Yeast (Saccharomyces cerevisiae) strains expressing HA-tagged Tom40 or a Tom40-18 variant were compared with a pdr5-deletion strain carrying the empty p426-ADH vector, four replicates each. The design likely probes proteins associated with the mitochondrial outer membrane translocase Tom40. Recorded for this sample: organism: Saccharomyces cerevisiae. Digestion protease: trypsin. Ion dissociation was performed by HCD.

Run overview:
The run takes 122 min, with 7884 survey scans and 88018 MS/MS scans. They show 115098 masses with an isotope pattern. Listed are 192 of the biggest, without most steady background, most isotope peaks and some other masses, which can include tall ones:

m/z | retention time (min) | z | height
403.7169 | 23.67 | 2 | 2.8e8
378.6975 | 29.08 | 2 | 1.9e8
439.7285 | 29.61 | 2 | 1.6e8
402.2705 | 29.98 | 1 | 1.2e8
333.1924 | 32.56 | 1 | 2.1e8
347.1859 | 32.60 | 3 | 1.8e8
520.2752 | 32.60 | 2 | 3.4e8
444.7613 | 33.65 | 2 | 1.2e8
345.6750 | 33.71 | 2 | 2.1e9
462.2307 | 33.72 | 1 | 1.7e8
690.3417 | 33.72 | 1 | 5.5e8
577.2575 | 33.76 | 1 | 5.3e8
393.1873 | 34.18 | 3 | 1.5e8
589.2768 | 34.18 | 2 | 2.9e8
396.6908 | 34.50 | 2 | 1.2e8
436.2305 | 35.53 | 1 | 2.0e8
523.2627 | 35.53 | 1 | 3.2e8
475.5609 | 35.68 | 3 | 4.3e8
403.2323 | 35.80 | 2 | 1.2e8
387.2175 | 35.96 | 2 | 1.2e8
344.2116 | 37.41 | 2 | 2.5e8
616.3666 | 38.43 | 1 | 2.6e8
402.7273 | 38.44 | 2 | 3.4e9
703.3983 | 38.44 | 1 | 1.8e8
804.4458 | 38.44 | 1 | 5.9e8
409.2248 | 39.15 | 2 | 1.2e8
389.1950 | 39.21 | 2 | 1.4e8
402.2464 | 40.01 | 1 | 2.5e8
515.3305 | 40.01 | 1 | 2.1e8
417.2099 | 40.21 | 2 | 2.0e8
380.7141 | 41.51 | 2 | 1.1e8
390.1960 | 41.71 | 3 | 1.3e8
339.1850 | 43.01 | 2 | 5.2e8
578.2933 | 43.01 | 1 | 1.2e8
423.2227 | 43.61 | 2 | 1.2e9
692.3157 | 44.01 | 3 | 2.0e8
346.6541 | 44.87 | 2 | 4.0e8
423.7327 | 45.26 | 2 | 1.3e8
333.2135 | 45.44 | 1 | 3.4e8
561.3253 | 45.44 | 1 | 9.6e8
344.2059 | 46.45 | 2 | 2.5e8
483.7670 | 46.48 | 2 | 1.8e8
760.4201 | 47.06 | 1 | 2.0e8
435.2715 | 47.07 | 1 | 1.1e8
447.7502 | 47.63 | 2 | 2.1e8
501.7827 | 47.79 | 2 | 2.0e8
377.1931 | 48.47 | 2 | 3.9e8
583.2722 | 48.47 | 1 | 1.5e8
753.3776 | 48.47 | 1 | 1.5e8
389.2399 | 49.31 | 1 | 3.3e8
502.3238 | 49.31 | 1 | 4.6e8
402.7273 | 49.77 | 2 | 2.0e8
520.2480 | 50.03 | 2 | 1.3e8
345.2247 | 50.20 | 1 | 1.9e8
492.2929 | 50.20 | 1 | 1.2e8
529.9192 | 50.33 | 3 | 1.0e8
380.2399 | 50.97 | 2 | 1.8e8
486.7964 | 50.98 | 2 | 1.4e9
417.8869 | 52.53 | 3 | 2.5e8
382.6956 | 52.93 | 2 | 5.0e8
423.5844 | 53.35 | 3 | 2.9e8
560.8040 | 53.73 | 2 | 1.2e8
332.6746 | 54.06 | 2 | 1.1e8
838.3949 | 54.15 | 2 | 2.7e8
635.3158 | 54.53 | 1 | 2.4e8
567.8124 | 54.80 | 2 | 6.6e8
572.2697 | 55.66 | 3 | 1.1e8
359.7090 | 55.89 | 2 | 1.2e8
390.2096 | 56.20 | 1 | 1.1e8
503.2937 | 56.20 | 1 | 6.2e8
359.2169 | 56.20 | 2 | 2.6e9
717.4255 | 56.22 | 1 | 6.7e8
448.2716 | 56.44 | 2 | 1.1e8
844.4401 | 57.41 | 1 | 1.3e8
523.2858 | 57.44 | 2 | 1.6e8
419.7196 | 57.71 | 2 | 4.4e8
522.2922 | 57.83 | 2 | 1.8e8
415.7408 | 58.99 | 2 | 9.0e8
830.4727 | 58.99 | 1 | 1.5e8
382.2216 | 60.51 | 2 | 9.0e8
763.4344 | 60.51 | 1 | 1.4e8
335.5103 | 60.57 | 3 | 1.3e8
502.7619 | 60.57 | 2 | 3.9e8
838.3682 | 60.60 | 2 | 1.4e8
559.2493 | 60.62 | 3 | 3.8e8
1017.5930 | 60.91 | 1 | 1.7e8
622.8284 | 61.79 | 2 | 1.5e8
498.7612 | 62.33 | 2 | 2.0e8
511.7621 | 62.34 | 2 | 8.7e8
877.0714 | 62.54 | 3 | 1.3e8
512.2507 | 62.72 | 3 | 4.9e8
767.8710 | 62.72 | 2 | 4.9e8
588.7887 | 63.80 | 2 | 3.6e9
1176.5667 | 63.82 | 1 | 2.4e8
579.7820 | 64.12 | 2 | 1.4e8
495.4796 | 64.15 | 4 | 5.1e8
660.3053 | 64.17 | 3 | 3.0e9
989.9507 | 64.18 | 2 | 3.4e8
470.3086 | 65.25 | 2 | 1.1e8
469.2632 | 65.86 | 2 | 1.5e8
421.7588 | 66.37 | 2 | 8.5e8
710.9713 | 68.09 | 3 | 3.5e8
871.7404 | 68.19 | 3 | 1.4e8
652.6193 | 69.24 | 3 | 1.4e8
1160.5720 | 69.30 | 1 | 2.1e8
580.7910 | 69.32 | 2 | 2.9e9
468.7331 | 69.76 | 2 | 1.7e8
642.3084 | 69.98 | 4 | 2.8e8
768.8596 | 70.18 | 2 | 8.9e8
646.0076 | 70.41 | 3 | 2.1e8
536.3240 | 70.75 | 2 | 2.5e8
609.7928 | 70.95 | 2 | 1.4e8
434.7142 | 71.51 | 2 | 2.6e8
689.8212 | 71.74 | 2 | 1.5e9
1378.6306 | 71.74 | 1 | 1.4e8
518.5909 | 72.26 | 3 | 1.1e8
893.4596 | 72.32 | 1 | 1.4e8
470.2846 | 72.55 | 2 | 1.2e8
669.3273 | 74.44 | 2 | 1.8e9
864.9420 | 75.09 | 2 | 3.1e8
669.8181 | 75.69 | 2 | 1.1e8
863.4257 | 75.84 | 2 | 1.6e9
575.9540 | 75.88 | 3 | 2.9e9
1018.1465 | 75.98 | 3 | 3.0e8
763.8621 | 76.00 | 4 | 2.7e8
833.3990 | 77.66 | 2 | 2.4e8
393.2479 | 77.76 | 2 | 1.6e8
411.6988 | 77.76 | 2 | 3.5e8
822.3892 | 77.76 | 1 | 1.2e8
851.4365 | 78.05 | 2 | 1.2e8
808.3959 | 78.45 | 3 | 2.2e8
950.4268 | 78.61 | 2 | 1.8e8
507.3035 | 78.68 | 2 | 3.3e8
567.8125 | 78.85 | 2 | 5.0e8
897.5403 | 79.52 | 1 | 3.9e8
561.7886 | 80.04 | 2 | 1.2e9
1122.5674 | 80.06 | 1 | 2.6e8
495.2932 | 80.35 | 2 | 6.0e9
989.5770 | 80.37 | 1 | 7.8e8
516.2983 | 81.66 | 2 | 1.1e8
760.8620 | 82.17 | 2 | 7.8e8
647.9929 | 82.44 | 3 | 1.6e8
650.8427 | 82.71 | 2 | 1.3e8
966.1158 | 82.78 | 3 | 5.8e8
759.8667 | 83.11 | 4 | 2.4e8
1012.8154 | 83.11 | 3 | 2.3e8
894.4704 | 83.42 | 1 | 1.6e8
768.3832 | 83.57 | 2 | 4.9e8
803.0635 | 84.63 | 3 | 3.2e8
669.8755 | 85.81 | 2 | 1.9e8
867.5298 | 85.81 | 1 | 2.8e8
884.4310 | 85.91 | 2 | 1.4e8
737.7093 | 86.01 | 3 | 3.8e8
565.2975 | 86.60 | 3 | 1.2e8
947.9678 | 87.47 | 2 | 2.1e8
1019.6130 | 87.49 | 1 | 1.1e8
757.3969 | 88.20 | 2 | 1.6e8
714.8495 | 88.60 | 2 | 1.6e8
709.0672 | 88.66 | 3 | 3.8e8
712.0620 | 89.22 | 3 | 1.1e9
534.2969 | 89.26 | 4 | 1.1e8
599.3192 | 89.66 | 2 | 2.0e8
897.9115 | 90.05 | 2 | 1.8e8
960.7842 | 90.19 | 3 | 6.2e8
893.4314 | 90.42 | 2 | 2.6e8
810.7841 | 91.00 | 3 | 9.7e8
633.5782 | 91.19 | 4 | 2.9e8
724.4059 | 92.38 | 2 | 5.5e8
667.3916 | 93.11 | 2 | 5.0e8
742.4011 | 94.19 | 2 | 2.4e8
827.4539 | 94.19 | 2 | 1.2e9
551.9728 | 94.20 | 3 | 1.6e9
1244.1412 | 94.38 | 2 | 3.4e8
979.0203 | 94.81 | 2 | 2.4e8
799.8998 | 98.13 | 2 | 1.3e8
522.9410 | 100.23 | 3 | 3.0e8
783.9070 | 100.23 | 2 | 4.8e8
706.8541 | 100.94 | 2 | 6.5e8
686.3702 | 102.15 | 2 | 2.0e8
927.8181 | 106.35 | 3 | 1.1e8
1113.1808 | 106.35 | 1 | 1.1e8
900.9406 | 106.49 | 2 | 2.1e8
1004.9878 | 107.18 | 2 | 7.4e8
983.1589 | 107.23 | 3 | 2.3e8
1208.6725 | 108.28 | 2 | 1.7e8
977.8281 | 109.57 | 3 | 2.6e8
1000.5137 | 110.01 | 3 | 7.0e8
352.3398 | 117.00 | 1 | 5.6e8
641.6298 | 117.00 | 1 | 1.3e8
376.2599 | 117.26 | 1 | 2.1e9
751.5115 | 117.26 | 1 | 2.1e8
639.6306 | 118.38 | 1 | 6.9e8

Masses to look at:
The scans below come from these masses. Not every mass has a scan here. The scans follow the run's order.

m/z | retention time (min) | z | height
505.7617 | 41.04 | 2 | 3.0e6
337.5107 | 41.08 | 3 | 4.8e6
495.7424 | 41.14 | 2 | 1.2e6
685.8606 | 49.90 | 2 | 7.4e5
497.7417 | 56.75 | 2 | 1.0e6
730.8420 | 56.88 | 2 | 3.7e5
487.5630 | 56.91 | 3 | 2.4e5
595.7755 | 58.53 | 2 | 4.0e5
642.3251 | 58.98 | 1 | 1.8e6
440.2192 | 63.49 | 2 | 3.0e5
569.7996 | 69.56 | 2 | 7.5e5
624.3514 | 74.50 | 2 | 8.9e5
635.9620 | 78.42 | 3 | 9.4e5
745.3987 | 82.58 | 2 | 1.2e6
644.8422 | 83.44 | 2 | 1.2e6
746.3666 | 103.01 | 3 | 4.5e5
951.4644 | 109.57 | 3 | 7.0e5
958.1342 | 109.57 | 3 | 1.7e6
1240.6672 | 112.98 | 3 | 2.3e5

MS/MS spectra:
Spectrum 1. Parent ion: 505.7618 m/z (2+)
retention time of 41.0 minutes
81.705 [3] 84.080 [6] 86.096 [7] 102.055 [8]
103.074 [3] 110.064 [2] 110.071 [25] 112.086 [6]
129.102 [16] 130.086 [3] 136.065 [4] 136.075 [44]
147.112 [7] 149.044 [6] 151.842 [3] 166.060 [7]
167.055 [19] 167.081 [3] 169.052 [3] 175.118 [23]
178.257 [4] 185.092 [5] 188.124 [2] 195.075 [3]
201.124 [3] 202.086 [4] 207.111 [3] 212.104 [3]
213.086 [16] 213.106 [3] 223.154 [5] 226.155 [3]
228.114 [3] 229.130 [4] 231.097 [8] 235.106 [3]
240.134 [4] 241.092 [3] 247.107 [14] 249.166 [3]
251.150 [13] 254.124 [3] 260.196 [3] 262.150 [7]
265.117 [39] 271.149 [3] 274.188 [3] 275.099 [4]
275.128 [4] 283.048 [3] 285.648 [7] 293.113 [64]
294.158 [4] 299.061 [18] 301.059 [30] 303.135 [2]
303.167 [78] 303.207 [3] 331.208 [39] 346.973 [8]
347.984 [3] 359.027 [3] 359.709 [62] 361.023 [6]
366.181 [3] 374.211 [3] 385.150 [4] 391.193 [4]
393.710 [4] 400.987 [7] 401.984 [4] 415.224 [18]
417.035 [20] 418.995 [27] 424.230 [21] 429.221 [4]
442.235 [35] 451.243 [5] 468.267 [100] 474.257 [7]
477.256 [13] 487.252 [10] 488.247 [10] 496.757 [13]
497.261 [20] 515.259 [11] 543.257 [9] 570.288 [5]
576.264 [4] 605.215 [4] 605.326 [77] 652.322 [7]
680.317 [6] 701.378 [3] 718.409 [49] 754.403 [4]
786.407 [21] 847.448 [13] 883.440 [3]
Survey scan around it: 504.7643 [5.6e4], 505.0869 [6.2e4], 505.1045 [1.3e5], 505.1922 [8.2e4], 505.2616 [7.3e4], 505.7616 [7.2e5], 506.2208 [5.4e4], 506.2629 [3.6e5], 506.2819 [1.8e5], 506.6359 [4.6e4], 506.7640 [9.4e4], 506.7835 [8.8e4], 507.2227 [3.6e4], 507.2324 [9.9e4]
Sequence: YEIHHGVR
Estimated confidence: confident
Labelled peaks: {"86.096": "imm(L/I)", "102.055": "imm(E)", "110.071": "imm(H)", "112.086": "imm(R-NH3)", "136.075": "imm(Y)", "175.118": "y1", "223.154": "IH-CO internal", "251.150": "IH internal", "265.117": "a2", "274.188": "y2", "275.099": "b2-H2O", "293.113": "b2", "294.158": "HGV internal", "303.167": "y5²⁺", "331.208": "y3", "359.709": "y6²⁺", "415.224": "y7-H2O²⁺", "424.230": "y7²⁺", "451.243": "y4-NH3", "468.267": "y4", "496.757": "parent-H2O²⁺", "515.259": "a4", "543.257": "b4", "605.326": "y5", "652.322": "a5", "680.317": "b5", "701.378": "y6-NH3", "718.409": "y6", "847.448": "y7"}

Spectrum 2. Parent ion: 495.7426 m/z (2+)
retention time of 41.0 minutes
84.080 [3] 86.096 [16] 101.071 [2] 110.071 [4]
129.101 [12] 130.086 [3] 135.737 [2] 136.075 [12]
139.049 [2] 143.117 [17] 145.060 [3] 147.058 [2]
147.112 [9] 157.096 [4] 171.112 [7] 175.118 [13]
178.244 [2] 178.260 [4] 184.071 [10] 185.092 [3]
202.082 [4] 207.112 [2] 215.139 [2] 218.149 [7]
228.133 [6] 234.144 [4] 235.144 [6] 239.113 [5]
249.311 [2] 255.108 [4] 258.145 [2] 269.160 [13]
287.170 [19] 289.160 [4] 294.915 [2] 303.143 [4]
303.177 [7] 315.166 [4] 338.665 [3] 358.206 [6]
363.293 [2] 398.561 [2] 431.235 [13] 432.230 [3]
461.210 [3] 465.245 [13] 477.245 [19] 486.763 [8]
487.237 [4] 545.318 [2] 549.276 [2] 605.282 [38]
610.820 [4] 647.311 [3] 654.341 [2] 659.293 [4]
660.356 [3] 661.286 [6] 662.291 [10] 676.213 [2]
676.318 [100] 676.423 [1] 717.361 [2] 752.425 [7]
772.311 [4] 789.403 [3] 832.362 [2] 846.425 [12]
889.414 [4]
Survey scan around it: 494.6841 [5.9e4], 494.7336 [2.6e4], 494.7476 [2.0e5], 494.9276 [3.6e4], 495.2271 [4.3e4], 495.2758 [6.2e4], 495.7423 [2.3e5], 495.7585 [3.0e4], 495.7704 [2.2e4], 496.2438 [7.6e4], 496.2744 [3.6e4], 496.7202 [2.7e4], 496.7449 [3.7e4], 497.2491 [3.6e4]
Sequence: GSGIAC[+71.0371]QQR
Estimated confidence: probable
Labelled peaks: {"86.096": "imm(L/I)", "101.071": "imm(Q)", "143.117": "GI-CO internal", "145.060": "b2", "171.112": "GI internal", "175.118": "y1", "184.071": "b3-H2O", "202.082": "b3", "258.145": "SGI internal", "287.170": "a4", "303.143": "y4²⁺", "303.177": "y2", "315.166": "b4", "338.665": "y5²⁺", "431.235": "y3", "605.282": "y4", "659.293": "y5-NH3", "676.318": "y5", "789.403": "y6", "846.425": "y7"}

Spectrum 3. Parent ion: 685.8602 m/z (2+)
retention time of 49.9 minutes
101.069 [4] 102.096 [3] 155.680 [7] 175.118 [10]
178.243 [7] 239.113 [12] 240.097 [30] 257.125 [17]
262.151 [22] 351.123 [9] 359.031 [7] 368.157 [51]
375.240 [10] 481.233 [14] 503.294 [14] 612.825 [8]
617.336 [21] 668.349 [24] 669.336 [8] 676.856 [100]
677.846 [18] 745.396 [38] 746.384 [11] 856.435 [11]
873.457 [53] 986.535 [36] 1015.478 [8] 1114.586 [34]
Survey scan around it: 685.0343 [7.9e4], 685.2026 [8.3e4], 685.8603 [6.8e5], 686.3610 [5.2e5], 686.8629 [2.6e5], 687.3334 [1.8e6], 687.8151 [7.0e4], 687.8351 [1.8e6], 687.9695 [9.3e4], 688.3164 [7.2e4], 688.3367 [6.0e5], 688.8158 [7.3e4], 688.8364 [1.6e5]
Sequence: QQQLQQNQISR
Estimated confidence: confident
Labelled peaks: {"101.069": "a1", "175.118": "y1", "239.113": "b2-H2O", "240.097": "b2-NH3", "257.125": "b2", "262.151": "y2", "368.157": "b3-NH3", "375.240": "y3", "481.233": "b4-NH3", "503.294": "y4", "612.825": "y10-H2O²⁺", "617.336": "y5", "676.856": "parent-H2O²⁺", "745.396": "y6", "856.435": "y7-NH3", "873.457": "y7", "986.535": "y8", "1114.586": "y9"}

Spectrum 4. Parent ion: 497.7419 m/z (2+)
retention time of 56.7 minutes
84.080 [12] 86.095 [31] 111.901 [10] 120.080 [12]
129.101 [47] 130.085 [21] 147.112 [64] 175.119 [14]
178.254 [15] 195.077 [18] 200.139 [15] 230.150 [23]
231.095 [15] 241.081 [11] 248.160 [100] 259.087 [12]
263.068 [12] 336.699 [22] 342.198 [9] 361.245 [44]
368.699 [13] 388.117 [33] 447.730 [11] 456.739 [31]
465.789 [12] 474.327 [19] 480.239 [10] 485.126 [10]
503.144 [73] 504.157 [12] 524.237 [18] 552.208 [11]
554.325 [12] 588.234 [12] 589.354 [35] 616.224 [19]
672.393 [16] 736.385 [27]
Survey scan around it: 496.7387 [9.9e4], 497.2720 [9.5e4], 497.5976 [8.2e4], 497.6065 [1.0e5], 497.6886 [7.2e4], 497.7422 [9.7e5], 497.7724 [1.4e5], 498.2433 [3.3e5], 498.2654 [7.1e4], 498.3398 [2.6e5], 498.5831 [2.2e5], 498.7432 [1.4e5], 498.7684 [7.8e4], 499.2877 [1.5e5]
Sequence: EEM(ox)DLITK
Estimated confidence: confident
Labelled peaks: {"84.080": "imm(K-NH3)", "86.095": "imm(L/I)", "129.101": "y1-H2O", "130.085": "y1-NH3", "147.112": "y1", "230.150": "y2-H2O", "231.095": "a2", "241.081": "b2-H2O", "248.160": "y2", "259.087": "b2", "263.068": "M(ox)D internal", "336.699": "y6-CH4SO²⁺", "342.198": "DLI internal", "361.245": "y3", "368.699": "y6²⁺", "388.117": "b3-H2O", "474.327": "y4", "503.144": "b4-H2O", "589.354": "y5", "616.224": "b5-H2O", "672.393": "y6-CH4SO", "736.385": "y6"}

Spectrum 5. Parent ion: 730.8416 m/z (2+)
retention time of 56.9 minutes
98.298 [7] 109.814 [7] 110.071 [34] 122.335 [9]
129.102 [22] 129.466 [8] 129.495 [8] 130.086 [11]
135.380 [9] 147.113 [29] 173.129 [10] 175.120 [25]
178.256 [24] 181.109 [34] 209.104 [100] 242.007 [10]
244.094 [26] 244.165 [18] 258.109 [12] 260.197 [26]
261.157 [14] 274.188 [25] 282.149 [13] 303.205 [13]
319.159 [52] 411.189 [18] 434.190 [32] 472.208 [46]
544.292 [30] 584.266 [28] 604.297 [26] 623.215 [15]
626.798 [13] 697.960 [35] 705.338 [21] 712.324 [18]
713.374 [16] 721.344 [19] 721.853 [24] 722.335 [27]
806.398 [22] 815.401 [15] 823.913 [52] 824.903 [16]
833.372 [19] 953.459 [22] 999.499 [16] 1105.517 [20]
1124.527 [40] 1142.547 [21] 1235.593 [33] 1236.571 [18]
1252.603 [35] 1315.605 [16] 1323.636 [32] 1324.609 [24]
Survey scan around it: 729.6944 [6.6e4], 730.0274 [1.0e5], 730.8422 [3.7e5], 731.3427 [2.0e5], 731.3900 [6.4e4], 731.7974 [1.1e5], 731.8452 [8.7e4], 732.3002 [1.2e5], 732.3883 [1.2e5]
Sequence: HAQGNFTTGIDGDK
Estimated confidence: confident
Labelled peaks: {"110.071": "imm(H)", "129.102": "y1-H2O", "130.086": "y1-NH3", "147.113": "y1", "181.109": "a2", "209.104": "b2", "319.159": "y3", "434.190": "y4", "604.297": "y6", "626.798": "y12²⁺", "705.338": "y7", "722.335": "parent-NH3²⁺", "806.398": "y8", "953.459": "y9", "1124.527": "y11", "1252.603": "y12", "1323.636": "y13"}

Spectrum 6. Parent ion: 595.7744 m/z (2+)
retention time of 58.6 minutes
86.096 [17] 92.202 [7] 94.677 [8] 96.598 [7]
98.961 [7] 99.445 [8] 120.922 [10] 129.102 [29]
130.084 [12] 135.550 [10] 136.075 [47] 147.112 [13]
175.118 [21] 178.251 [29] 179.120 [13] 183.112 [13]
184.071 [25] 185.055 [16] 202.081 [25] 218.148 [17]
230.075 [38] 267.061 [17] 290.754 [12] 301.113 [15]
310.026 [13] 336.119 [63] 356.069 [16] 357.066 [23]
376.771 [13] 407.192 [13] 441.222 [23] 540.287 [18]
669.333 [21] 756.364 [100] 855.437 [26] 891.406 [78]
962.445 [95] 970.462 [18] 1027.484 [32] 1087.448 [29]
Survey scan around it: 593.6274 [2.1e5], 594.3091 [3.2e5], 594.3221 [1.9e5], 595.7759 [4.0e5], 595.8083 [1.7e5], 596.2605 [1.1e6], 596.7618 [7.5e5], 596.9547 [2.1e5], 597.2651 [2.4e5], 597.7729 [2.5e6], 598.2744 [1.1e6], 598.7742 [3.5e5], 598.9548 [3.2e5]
Sequence: YGDVSEVHER
Estimated confidence: confident
Labelled peaks: {"136.075": "imm(Y)", "175.118": "y1", "336.119": "b3", "441.222": "y3", "540.287": "y4", "669.333": "y5", "756.364": "y6", "855.437": "y7", "970.462": "y8", "1027.484": "y9"}

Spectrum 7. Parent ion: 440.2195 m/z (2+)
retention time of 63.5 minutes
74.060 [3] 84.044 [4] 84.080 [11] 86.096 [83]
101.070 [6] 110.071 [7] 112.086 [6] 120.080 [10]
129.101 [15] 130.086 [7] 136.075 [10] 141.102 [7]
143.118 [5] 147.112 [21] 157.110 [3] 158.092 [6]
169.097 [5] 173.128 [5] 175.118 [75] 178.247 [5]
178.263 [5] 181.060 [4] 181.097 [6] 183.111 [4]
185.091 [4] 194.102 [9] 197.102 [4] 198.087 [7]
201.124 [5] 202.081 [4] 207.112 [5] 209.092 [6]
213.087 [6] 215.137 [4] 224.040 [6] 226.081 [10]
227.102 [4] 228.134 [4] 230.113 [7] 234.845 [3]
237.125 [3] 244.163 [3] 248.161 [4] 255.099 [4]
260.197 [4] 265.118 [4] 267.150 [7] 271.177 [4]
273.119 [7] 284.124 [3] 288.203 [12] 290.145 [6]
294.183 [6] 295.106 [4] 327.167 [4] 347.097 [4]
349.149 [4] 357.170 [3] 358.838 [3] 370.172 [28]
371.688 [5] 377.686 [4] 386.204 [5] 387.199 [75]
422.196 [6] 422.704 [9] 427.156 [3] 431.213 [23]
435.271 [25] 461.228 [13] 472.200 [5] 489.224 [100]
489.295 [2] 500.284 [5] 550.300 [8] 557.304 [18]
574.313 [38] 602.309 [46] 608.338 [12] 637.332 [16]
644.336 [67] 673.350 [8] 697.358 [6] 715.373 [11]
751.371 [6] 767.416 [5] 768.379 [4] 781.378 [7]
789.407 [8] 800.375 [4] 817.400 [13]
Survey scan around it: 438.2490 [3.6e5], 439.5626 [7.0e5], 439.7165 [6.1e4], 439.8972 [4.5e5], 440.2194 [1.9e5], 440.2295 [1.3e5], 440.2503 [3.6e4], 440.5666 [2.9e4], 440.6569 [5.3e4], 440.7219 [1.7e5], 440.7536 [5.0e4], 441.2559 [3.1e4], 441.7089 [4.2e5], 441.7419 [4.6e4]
Sequence: QNSDFLR
Estimated confidence: probable
Labelled peaks: {"84.044": "imm(Q-NH3)", "86.096": "imm(L/I)", "101.070": "a1", "112.086": "imm(R-NH3)", "120.080": "imm(F)", "157.110": "y1-H2O", "158.092": "y1-NH3", "175.118": "y1", "226.081": "b2-NH3", "271.177": "y2-NH3", "288.203": "y2", "427.156": "b4-H2O", "431.213": "parent-H2O²⁺", "435.271": "y3", "550.300": "y4", "637.332": "y5", "751.371": "y6"}

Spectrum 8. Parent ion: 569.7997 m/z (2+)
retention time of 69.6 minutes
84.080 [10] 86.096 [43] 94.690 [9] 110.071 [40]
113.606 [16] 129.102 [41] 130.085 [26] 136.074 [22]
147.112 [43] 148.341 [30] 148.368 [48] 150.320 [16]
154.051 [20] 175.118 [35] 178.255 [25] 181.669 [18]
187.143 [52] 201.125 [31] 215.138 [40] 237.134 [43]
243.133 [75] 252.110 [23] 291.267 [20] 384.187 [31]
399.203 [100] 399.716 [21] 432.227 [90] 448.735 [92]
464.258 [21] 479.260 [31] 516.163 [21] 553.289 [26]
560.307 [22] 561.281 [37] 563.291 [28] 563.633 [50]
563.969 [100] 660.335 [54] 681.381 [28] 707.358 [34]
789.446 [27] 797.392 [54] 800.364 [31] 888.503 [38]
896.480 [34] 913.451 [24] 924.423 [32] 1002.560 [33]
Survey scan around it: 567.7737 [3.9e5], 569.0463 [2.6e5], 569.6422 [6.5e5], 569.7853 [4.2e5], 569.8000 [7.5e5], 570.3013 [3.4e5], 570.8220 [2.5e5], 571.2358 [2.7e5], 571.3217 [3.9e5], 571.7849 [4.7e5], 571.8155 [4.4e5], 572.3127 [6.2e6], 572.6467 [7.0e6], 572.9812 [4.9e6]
Sequence: LEVHVEPGMK
Estimated confidence: confident
Labelled peaks: {"84.080": "imm(K-NH3)", "86.096": "imm(L/I)", "110.071": "imm(H)", "129.102": "y1-H2O", "130.085": "y1-NH3", "147.112": "y1", "215.138": "a2", "237.134": "VH internal", "243.133": "b2", "399.203": "y7²⁺", "432.227": "y4", "448.735": "y8²⁺", "479.260": "b4", "660.335": "y6", "707.358": "b6", "797.392": "y7"}

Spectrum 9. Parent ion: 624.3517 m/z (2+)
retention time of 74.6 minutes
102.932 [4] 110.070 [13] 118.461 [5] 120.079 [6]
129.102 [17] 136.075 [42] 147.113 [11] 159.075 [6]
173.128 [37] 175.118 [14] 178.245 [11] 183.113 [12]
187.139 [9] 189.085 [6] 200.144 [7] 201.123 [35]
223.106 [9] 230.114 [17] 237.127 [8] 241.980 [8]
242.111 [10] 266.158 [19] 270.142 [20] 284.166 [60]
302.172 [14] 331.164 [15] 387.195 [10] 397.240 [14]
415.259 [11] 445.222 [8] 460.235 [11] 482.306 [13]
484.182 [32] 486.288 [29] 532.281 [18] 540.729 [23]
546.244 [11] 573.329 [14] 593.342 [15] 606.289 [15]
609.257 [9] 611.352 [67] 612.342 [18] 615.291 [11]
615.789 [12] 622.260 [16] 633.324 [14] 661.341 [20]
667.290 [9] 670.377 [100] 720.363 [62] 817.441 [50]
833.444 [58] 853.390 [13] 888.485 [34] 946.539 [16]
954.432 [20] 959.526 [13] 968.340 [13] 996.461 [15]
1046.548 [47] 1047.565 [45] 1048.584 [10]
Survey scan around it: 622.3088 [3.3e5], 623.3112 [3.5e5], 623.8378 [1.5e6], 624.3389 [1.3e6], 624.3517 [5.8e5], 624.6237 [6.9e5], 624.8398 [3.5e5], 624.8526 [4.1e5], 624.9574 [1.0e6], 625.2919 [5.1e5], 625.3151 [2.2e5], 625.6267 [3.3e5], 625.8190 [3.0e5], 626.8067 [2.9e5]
Sequence: ISTILSTSVGNR
Estimated confidence: confident
Labelled peaks: {"173.128": "a2", "175.118": "y1", "183.113": "b2-H2O", "201.123": "b2", "284.166": "b3-H2O", "302.172": "b3", "397.240": "b4-H2O", "415.259": "b4", "532.281": "y5", "633.324": "y6", "720.363": "y7", "833.444": "y8", "946.539": "y9", "959.526": "b10", "1047.565": "y10"}

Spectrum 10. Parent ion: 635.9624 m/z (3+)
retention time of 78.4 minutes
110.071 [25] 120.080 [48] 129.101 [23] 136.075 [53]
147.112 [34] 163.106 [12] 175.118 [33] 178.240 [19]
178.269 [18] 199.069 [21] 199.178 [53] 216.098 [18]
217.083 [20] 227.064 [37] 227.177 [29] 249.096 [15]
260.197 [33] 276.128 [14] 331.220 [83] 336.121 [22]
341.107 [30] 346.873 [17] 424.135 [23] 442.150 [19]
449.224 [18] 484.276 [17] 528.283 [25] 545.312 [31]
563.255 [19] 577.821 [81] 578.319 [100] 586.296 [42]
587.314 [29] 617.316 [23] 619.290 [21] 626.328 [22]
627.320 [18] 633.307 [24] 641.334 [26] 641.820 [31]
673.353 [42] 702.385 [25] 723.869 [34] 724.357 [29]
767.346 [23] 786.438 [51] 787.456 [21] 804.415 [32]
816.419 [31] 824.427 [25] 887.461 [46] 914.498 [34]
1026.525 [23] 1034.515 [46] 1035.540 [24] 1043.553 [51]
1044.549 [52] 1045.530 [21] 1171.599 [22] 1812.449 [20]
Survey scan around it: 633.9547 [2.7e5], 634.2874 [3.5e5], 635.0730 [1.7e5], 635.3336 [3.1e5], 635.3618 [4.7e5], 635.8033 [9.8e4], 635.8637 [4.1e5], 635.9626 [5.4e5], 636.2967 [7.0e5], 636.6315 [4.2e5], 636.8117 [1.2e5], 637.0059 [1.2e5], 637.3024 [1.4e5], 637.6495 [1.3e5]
Sequence: EDNTFQHFANDNNVLK
Estimated confidence: confident
Labelled peaks: {"110.071": "imm(H)", "120.080": "imm(F)", "129.101": "y1-H2O", "147.112": "y1", "217.083": "a2", "227.064": "b2-H2O", "260.197": "y2", "341.107": "b3-H2O", "442.150": "b4-H2O", "586.296": "y10²⁺", "641.820": "y11-NH3²⁺", "702.385": "y6", "723.869": "y12²⁺", "816.419": "y7", "887.461": "y8", "1034.515": "y9", "1171.599": "y10"}

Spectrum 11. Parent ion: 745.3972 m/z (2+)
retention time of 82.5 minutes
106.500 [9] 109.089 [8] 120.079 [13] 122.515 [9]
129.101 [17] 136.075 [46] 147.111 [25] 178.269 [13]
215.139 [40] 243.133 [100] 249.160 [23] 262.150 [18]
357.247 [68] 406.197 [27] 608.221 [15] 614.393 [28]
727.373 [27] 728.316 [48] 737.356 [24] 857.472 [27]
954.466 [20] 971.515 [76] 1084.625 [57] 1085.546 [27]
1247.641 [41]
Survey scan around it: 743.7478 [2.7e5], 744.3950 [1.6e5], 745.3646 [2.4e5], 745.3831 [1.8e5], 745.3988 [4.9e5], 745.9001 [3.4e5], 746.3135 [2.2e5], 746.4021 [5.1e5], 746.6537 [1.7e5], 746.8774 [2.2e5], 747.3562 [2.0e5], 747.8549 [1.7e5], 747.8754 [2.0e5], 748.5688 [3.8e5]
Sequence: IEYLNNEGSLPIK
Estimated confidence: confident
Labelled peaks: {"129.101": "y1-H2O", "136.075": "imm(Y)", "147.111": "y1", "215.139": "a2", "243.133": "b2", "357.247": "y3", "406.197": "b3", "614.393": "y6", "857.472": "y8", "971.515": "y9", "1247.641": "y11"}

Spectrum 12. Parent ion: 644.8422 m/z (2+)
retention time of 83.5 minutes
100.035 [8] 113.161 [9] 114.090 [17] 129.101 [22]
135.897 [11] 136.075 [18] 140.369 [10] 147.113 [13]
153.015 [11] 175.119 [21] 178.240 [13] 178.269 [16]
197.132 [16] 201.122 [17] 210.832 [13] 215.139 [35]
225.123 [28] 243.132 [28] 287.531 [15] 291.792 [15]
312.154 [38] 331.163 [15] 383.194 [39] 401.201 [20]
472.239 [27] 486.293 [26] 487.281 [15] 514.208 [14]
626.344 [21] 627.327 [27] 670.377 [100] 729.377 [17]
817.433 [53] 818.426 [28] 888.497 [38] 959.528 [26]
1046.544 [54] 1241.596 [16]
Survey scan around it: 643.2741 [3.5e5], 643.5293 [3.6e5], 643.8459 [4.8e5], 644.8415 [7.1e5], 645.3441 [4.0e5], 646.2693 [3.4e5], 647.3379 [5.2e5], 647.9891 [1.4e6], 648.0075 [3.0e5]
Sequence: (ac)-VTSAAFPSPIEK
Estimated confidence: probable
Labelled peaks: {"114.090": "a1", "129.101": "y1-H2O", "147.113": "y1", "215.139": "a2", "225.123": "b2-H2O", "243.132": "b2", "312.154": "b3-H2O", "331.163": "TSAA internal", "383.194": "b4-H2O", "401.201": "b4", "472.239": "b5", "486.293": "y4", "670.377": "y6", "817.433": "y7", "888.497": "y8", "959.528": "y9", "1046.544": "y10"}

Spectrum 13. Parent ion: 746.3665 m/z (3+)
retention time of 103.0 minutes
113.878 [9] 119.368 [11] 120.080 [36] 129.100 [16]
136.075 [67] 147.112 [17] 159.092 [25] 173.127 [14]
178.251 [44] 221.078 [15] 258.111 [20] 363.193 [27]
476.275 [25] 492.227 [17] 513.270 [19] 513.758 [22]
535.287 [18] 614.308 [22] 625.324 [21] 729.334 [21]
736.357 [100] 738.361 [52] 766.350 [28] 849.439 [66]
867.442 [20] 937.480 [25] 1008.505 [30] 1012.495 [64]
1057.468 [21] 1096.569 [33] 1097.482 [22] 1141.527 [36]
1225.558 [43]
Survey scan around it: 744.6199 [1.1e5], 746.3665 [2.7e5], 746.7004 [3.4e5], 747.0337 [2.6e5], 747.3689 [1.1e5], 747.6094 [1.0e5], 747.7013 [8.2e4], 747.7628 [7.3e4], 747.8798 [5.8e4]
Sequence: ILNHM(ox)IETGAEYIMELTDK
Estimated confidence: confident
Labelled peaks: {"136.075": "imm(Y)", "147.112": "y1", "258.111": "GAE internal", "363.193": "y3", "476.275": "y4", "625.324": "b5", "736.357": "y6", "849.439": "y7", "867.442": "b7", "1012.495": "y8", "1141.527": "y9"}

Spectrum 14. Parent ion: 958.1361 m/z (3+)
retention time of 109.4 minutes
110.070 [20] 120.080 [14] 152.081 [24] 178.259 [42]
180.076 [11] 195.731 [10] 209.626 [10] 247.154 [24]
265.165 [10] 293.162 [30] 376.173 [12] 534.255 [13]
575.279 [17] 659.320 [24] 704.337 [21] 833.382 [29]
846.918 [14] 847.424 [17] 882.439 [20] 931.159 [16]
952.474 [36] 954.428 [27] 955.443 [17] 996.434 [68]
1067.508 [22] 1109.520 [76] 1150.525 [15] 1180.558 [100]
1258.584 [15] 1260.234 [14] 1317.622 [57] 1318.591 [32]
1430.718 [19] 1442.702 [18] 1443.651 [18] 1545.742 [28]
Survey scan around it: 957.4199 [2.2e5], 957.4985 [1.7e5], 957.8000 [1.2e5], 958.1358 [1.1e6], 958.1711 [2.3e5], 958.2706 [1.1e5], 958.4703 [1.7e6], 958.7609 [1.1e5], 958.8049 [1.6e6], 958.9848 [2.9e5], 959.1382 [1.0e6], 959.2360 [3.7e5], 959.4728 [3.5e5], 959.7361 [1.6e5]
Sequence: (ac)-HLNM(ox)TVAELFLDIHAIYEEQQGSR
Estimated confidence: possible
Labelled peaks: {"110.070": "imm(H)", "120.080": "imm(F)", "152.081": "a1", "180.076": "b1", "265.165": "a2", "293.162": "b2", "534.255": "b9²⁺", "575.279": "y5", "659.320": "y11²⁺", "704.337": "y6", "833.382": "y7", "846.918": "b14²⁺", "847.424": "b14²⁺ isotope", "882.439": "b15²⁺", "952.474": "parent-NH3³⁺", "954.428": "b8", "996.434": "y8", "1067.508": "b9", "1109.520": "y9", "1180.558": "y10", "1317.622": "y11", "1430.718": "y12", "1442.702": "b12", "1545.742": "y13"}

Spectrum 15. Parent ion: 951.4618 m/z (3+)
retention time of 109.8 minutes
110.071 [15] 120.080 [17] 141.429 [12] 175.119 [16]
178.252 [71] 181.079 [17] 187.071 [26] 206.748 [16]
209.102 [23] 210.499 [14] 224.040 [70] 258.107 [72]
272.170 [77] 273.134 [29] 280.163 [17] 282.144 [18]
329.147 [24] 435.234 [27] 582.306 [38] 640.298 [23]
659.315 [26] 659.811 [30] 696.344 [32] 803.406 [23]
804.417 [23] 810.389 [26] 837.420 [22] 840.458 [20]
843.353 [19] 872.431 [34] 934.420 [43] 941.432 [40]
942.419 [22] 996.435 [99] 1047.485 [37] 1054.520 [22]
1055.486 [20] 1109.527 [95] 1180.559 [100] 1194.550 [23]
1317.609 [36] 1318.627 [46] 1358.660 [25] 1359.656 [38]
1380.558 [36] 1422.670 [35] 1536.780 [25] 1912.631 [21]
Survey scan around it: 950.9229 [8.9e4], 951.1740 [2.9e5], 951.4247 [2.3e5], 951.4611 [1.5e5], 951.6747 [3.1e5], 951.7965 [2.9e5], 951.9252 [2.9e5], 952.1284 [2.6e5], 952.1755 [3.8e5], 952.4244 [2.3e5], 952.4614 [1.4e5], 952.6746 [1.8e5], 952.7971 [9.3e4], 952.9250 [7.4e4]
Sequence: HLNM(ox)TVAELFLDIHAIYEEQQGSR plus a sodium ion in place of a proton (+21.982 Da), site not determined
Estimated confidence: possible
Labelled peaks: {"110.071": "imm(H)", "120.080": "imm(F)", "175.119": "y1", "659.315": "y11²⁺", "872.431": "b15²⁺", "934.420": "b8", "996.435": "y8", "1047.485": "b9", "1109.527": "y9", "1180.559": "y10", "1194.550": "b10", "1317.609": "y11", "1422.670": "b12"}

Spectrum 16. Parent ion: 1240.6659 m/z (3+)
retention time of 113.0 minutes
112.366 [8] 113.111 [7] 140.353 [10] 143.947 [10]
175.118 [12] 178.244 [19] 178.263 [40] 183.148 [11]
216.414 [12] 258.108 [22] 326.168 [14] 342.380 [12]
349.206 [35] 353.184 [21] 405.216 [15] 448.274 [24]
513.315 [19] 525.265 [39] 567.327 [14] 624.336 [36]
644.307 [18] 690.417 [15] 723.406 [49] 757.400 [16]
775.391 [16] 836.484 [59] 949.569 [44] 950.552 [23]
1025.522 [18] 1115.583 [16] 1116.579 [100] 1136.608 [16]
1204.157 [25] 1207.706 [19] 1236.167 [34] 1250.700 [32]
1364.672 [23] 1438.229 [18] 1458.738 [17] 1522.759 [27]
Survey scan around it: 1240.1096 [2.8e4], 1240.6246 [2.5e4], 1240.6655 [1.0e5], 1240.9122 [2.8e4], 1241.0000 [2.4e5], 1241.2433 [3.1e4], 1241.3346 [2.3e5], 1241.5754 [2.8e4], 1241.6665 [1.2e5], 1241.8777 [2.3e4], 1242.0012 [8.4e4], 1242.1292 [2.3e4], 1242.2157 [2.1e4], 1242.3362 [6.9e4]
Sequence: EQIYQIFTLLPPTTQVVLLSATM(ox)PN(deam)DVLEVTTK
Estimated confidence: probable
Labelled peaks: {"258.108": "b2", "349.206": "y3", "353.184": "b3-H2O", "405.216": "QIY internal", "448.274": "y4", "525.265": "PPTTQ internal", "624.336": "PPTTQV internal", "644.307": "b5-H2O", "690.417": "y6", "757.400": "b6-H2O", "775.391": "b6", "1116.579": "y10", "1136.608": "b9", "1204.157": "y23-CH4SO²⁺", "1236.167": "y23²⁺", "1364.672": "y12", "1458.738": "y14-CH4SO", "1522.759": "y14"}

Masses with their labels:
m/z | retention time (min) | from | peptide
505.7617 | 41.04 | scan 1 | YEIHHGVR
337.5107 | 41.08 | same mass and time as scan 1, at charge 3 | YEIHHGVR
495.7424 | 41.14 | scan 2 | GSGIAC[+71.0371]QQR
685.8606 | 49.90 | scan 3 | QQQLQQNQISR
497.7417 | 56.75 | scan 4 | EEM(ox)DLITK
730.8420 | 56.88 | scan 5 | HAQGNFTTGIDGDK
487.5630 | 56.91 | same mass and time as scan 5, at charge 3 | HAQGNFTTGIDGDK
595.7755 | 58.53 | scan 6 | YGDVSEVHER
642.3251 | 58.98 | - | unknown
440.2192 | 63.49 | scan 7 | QNSDFLR
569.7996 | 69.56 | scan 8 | LEVHVEPGMK
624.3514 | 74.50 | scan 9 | ISTILSTSVGNR
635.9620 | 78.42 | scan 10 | EDNTFQHFANDNNVLK
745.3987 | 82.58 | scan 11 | IEYLNNEGSLPIK
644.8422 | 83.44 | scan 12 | (ac)-VTSAAFPSPIEK
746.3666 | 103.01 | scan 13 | ILNHM(ox)IETGAEYIMELTDK
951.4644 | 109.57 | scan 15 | HLNM(ox)TVAELFLDIHAIYEEQQGSR, carrying a sodium ion in place of a proton (+21.982 Da) at an undetermined site (only a guess)
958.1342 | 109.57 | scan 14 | (ac)-HLNM(ox)TVAELFLDIHAIYEEQQGSR (uncertain)
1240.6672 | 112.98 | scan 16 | EQIYQIFTLLPPTTQVVLLSATM(ox)PN(deam)DVLEVTTK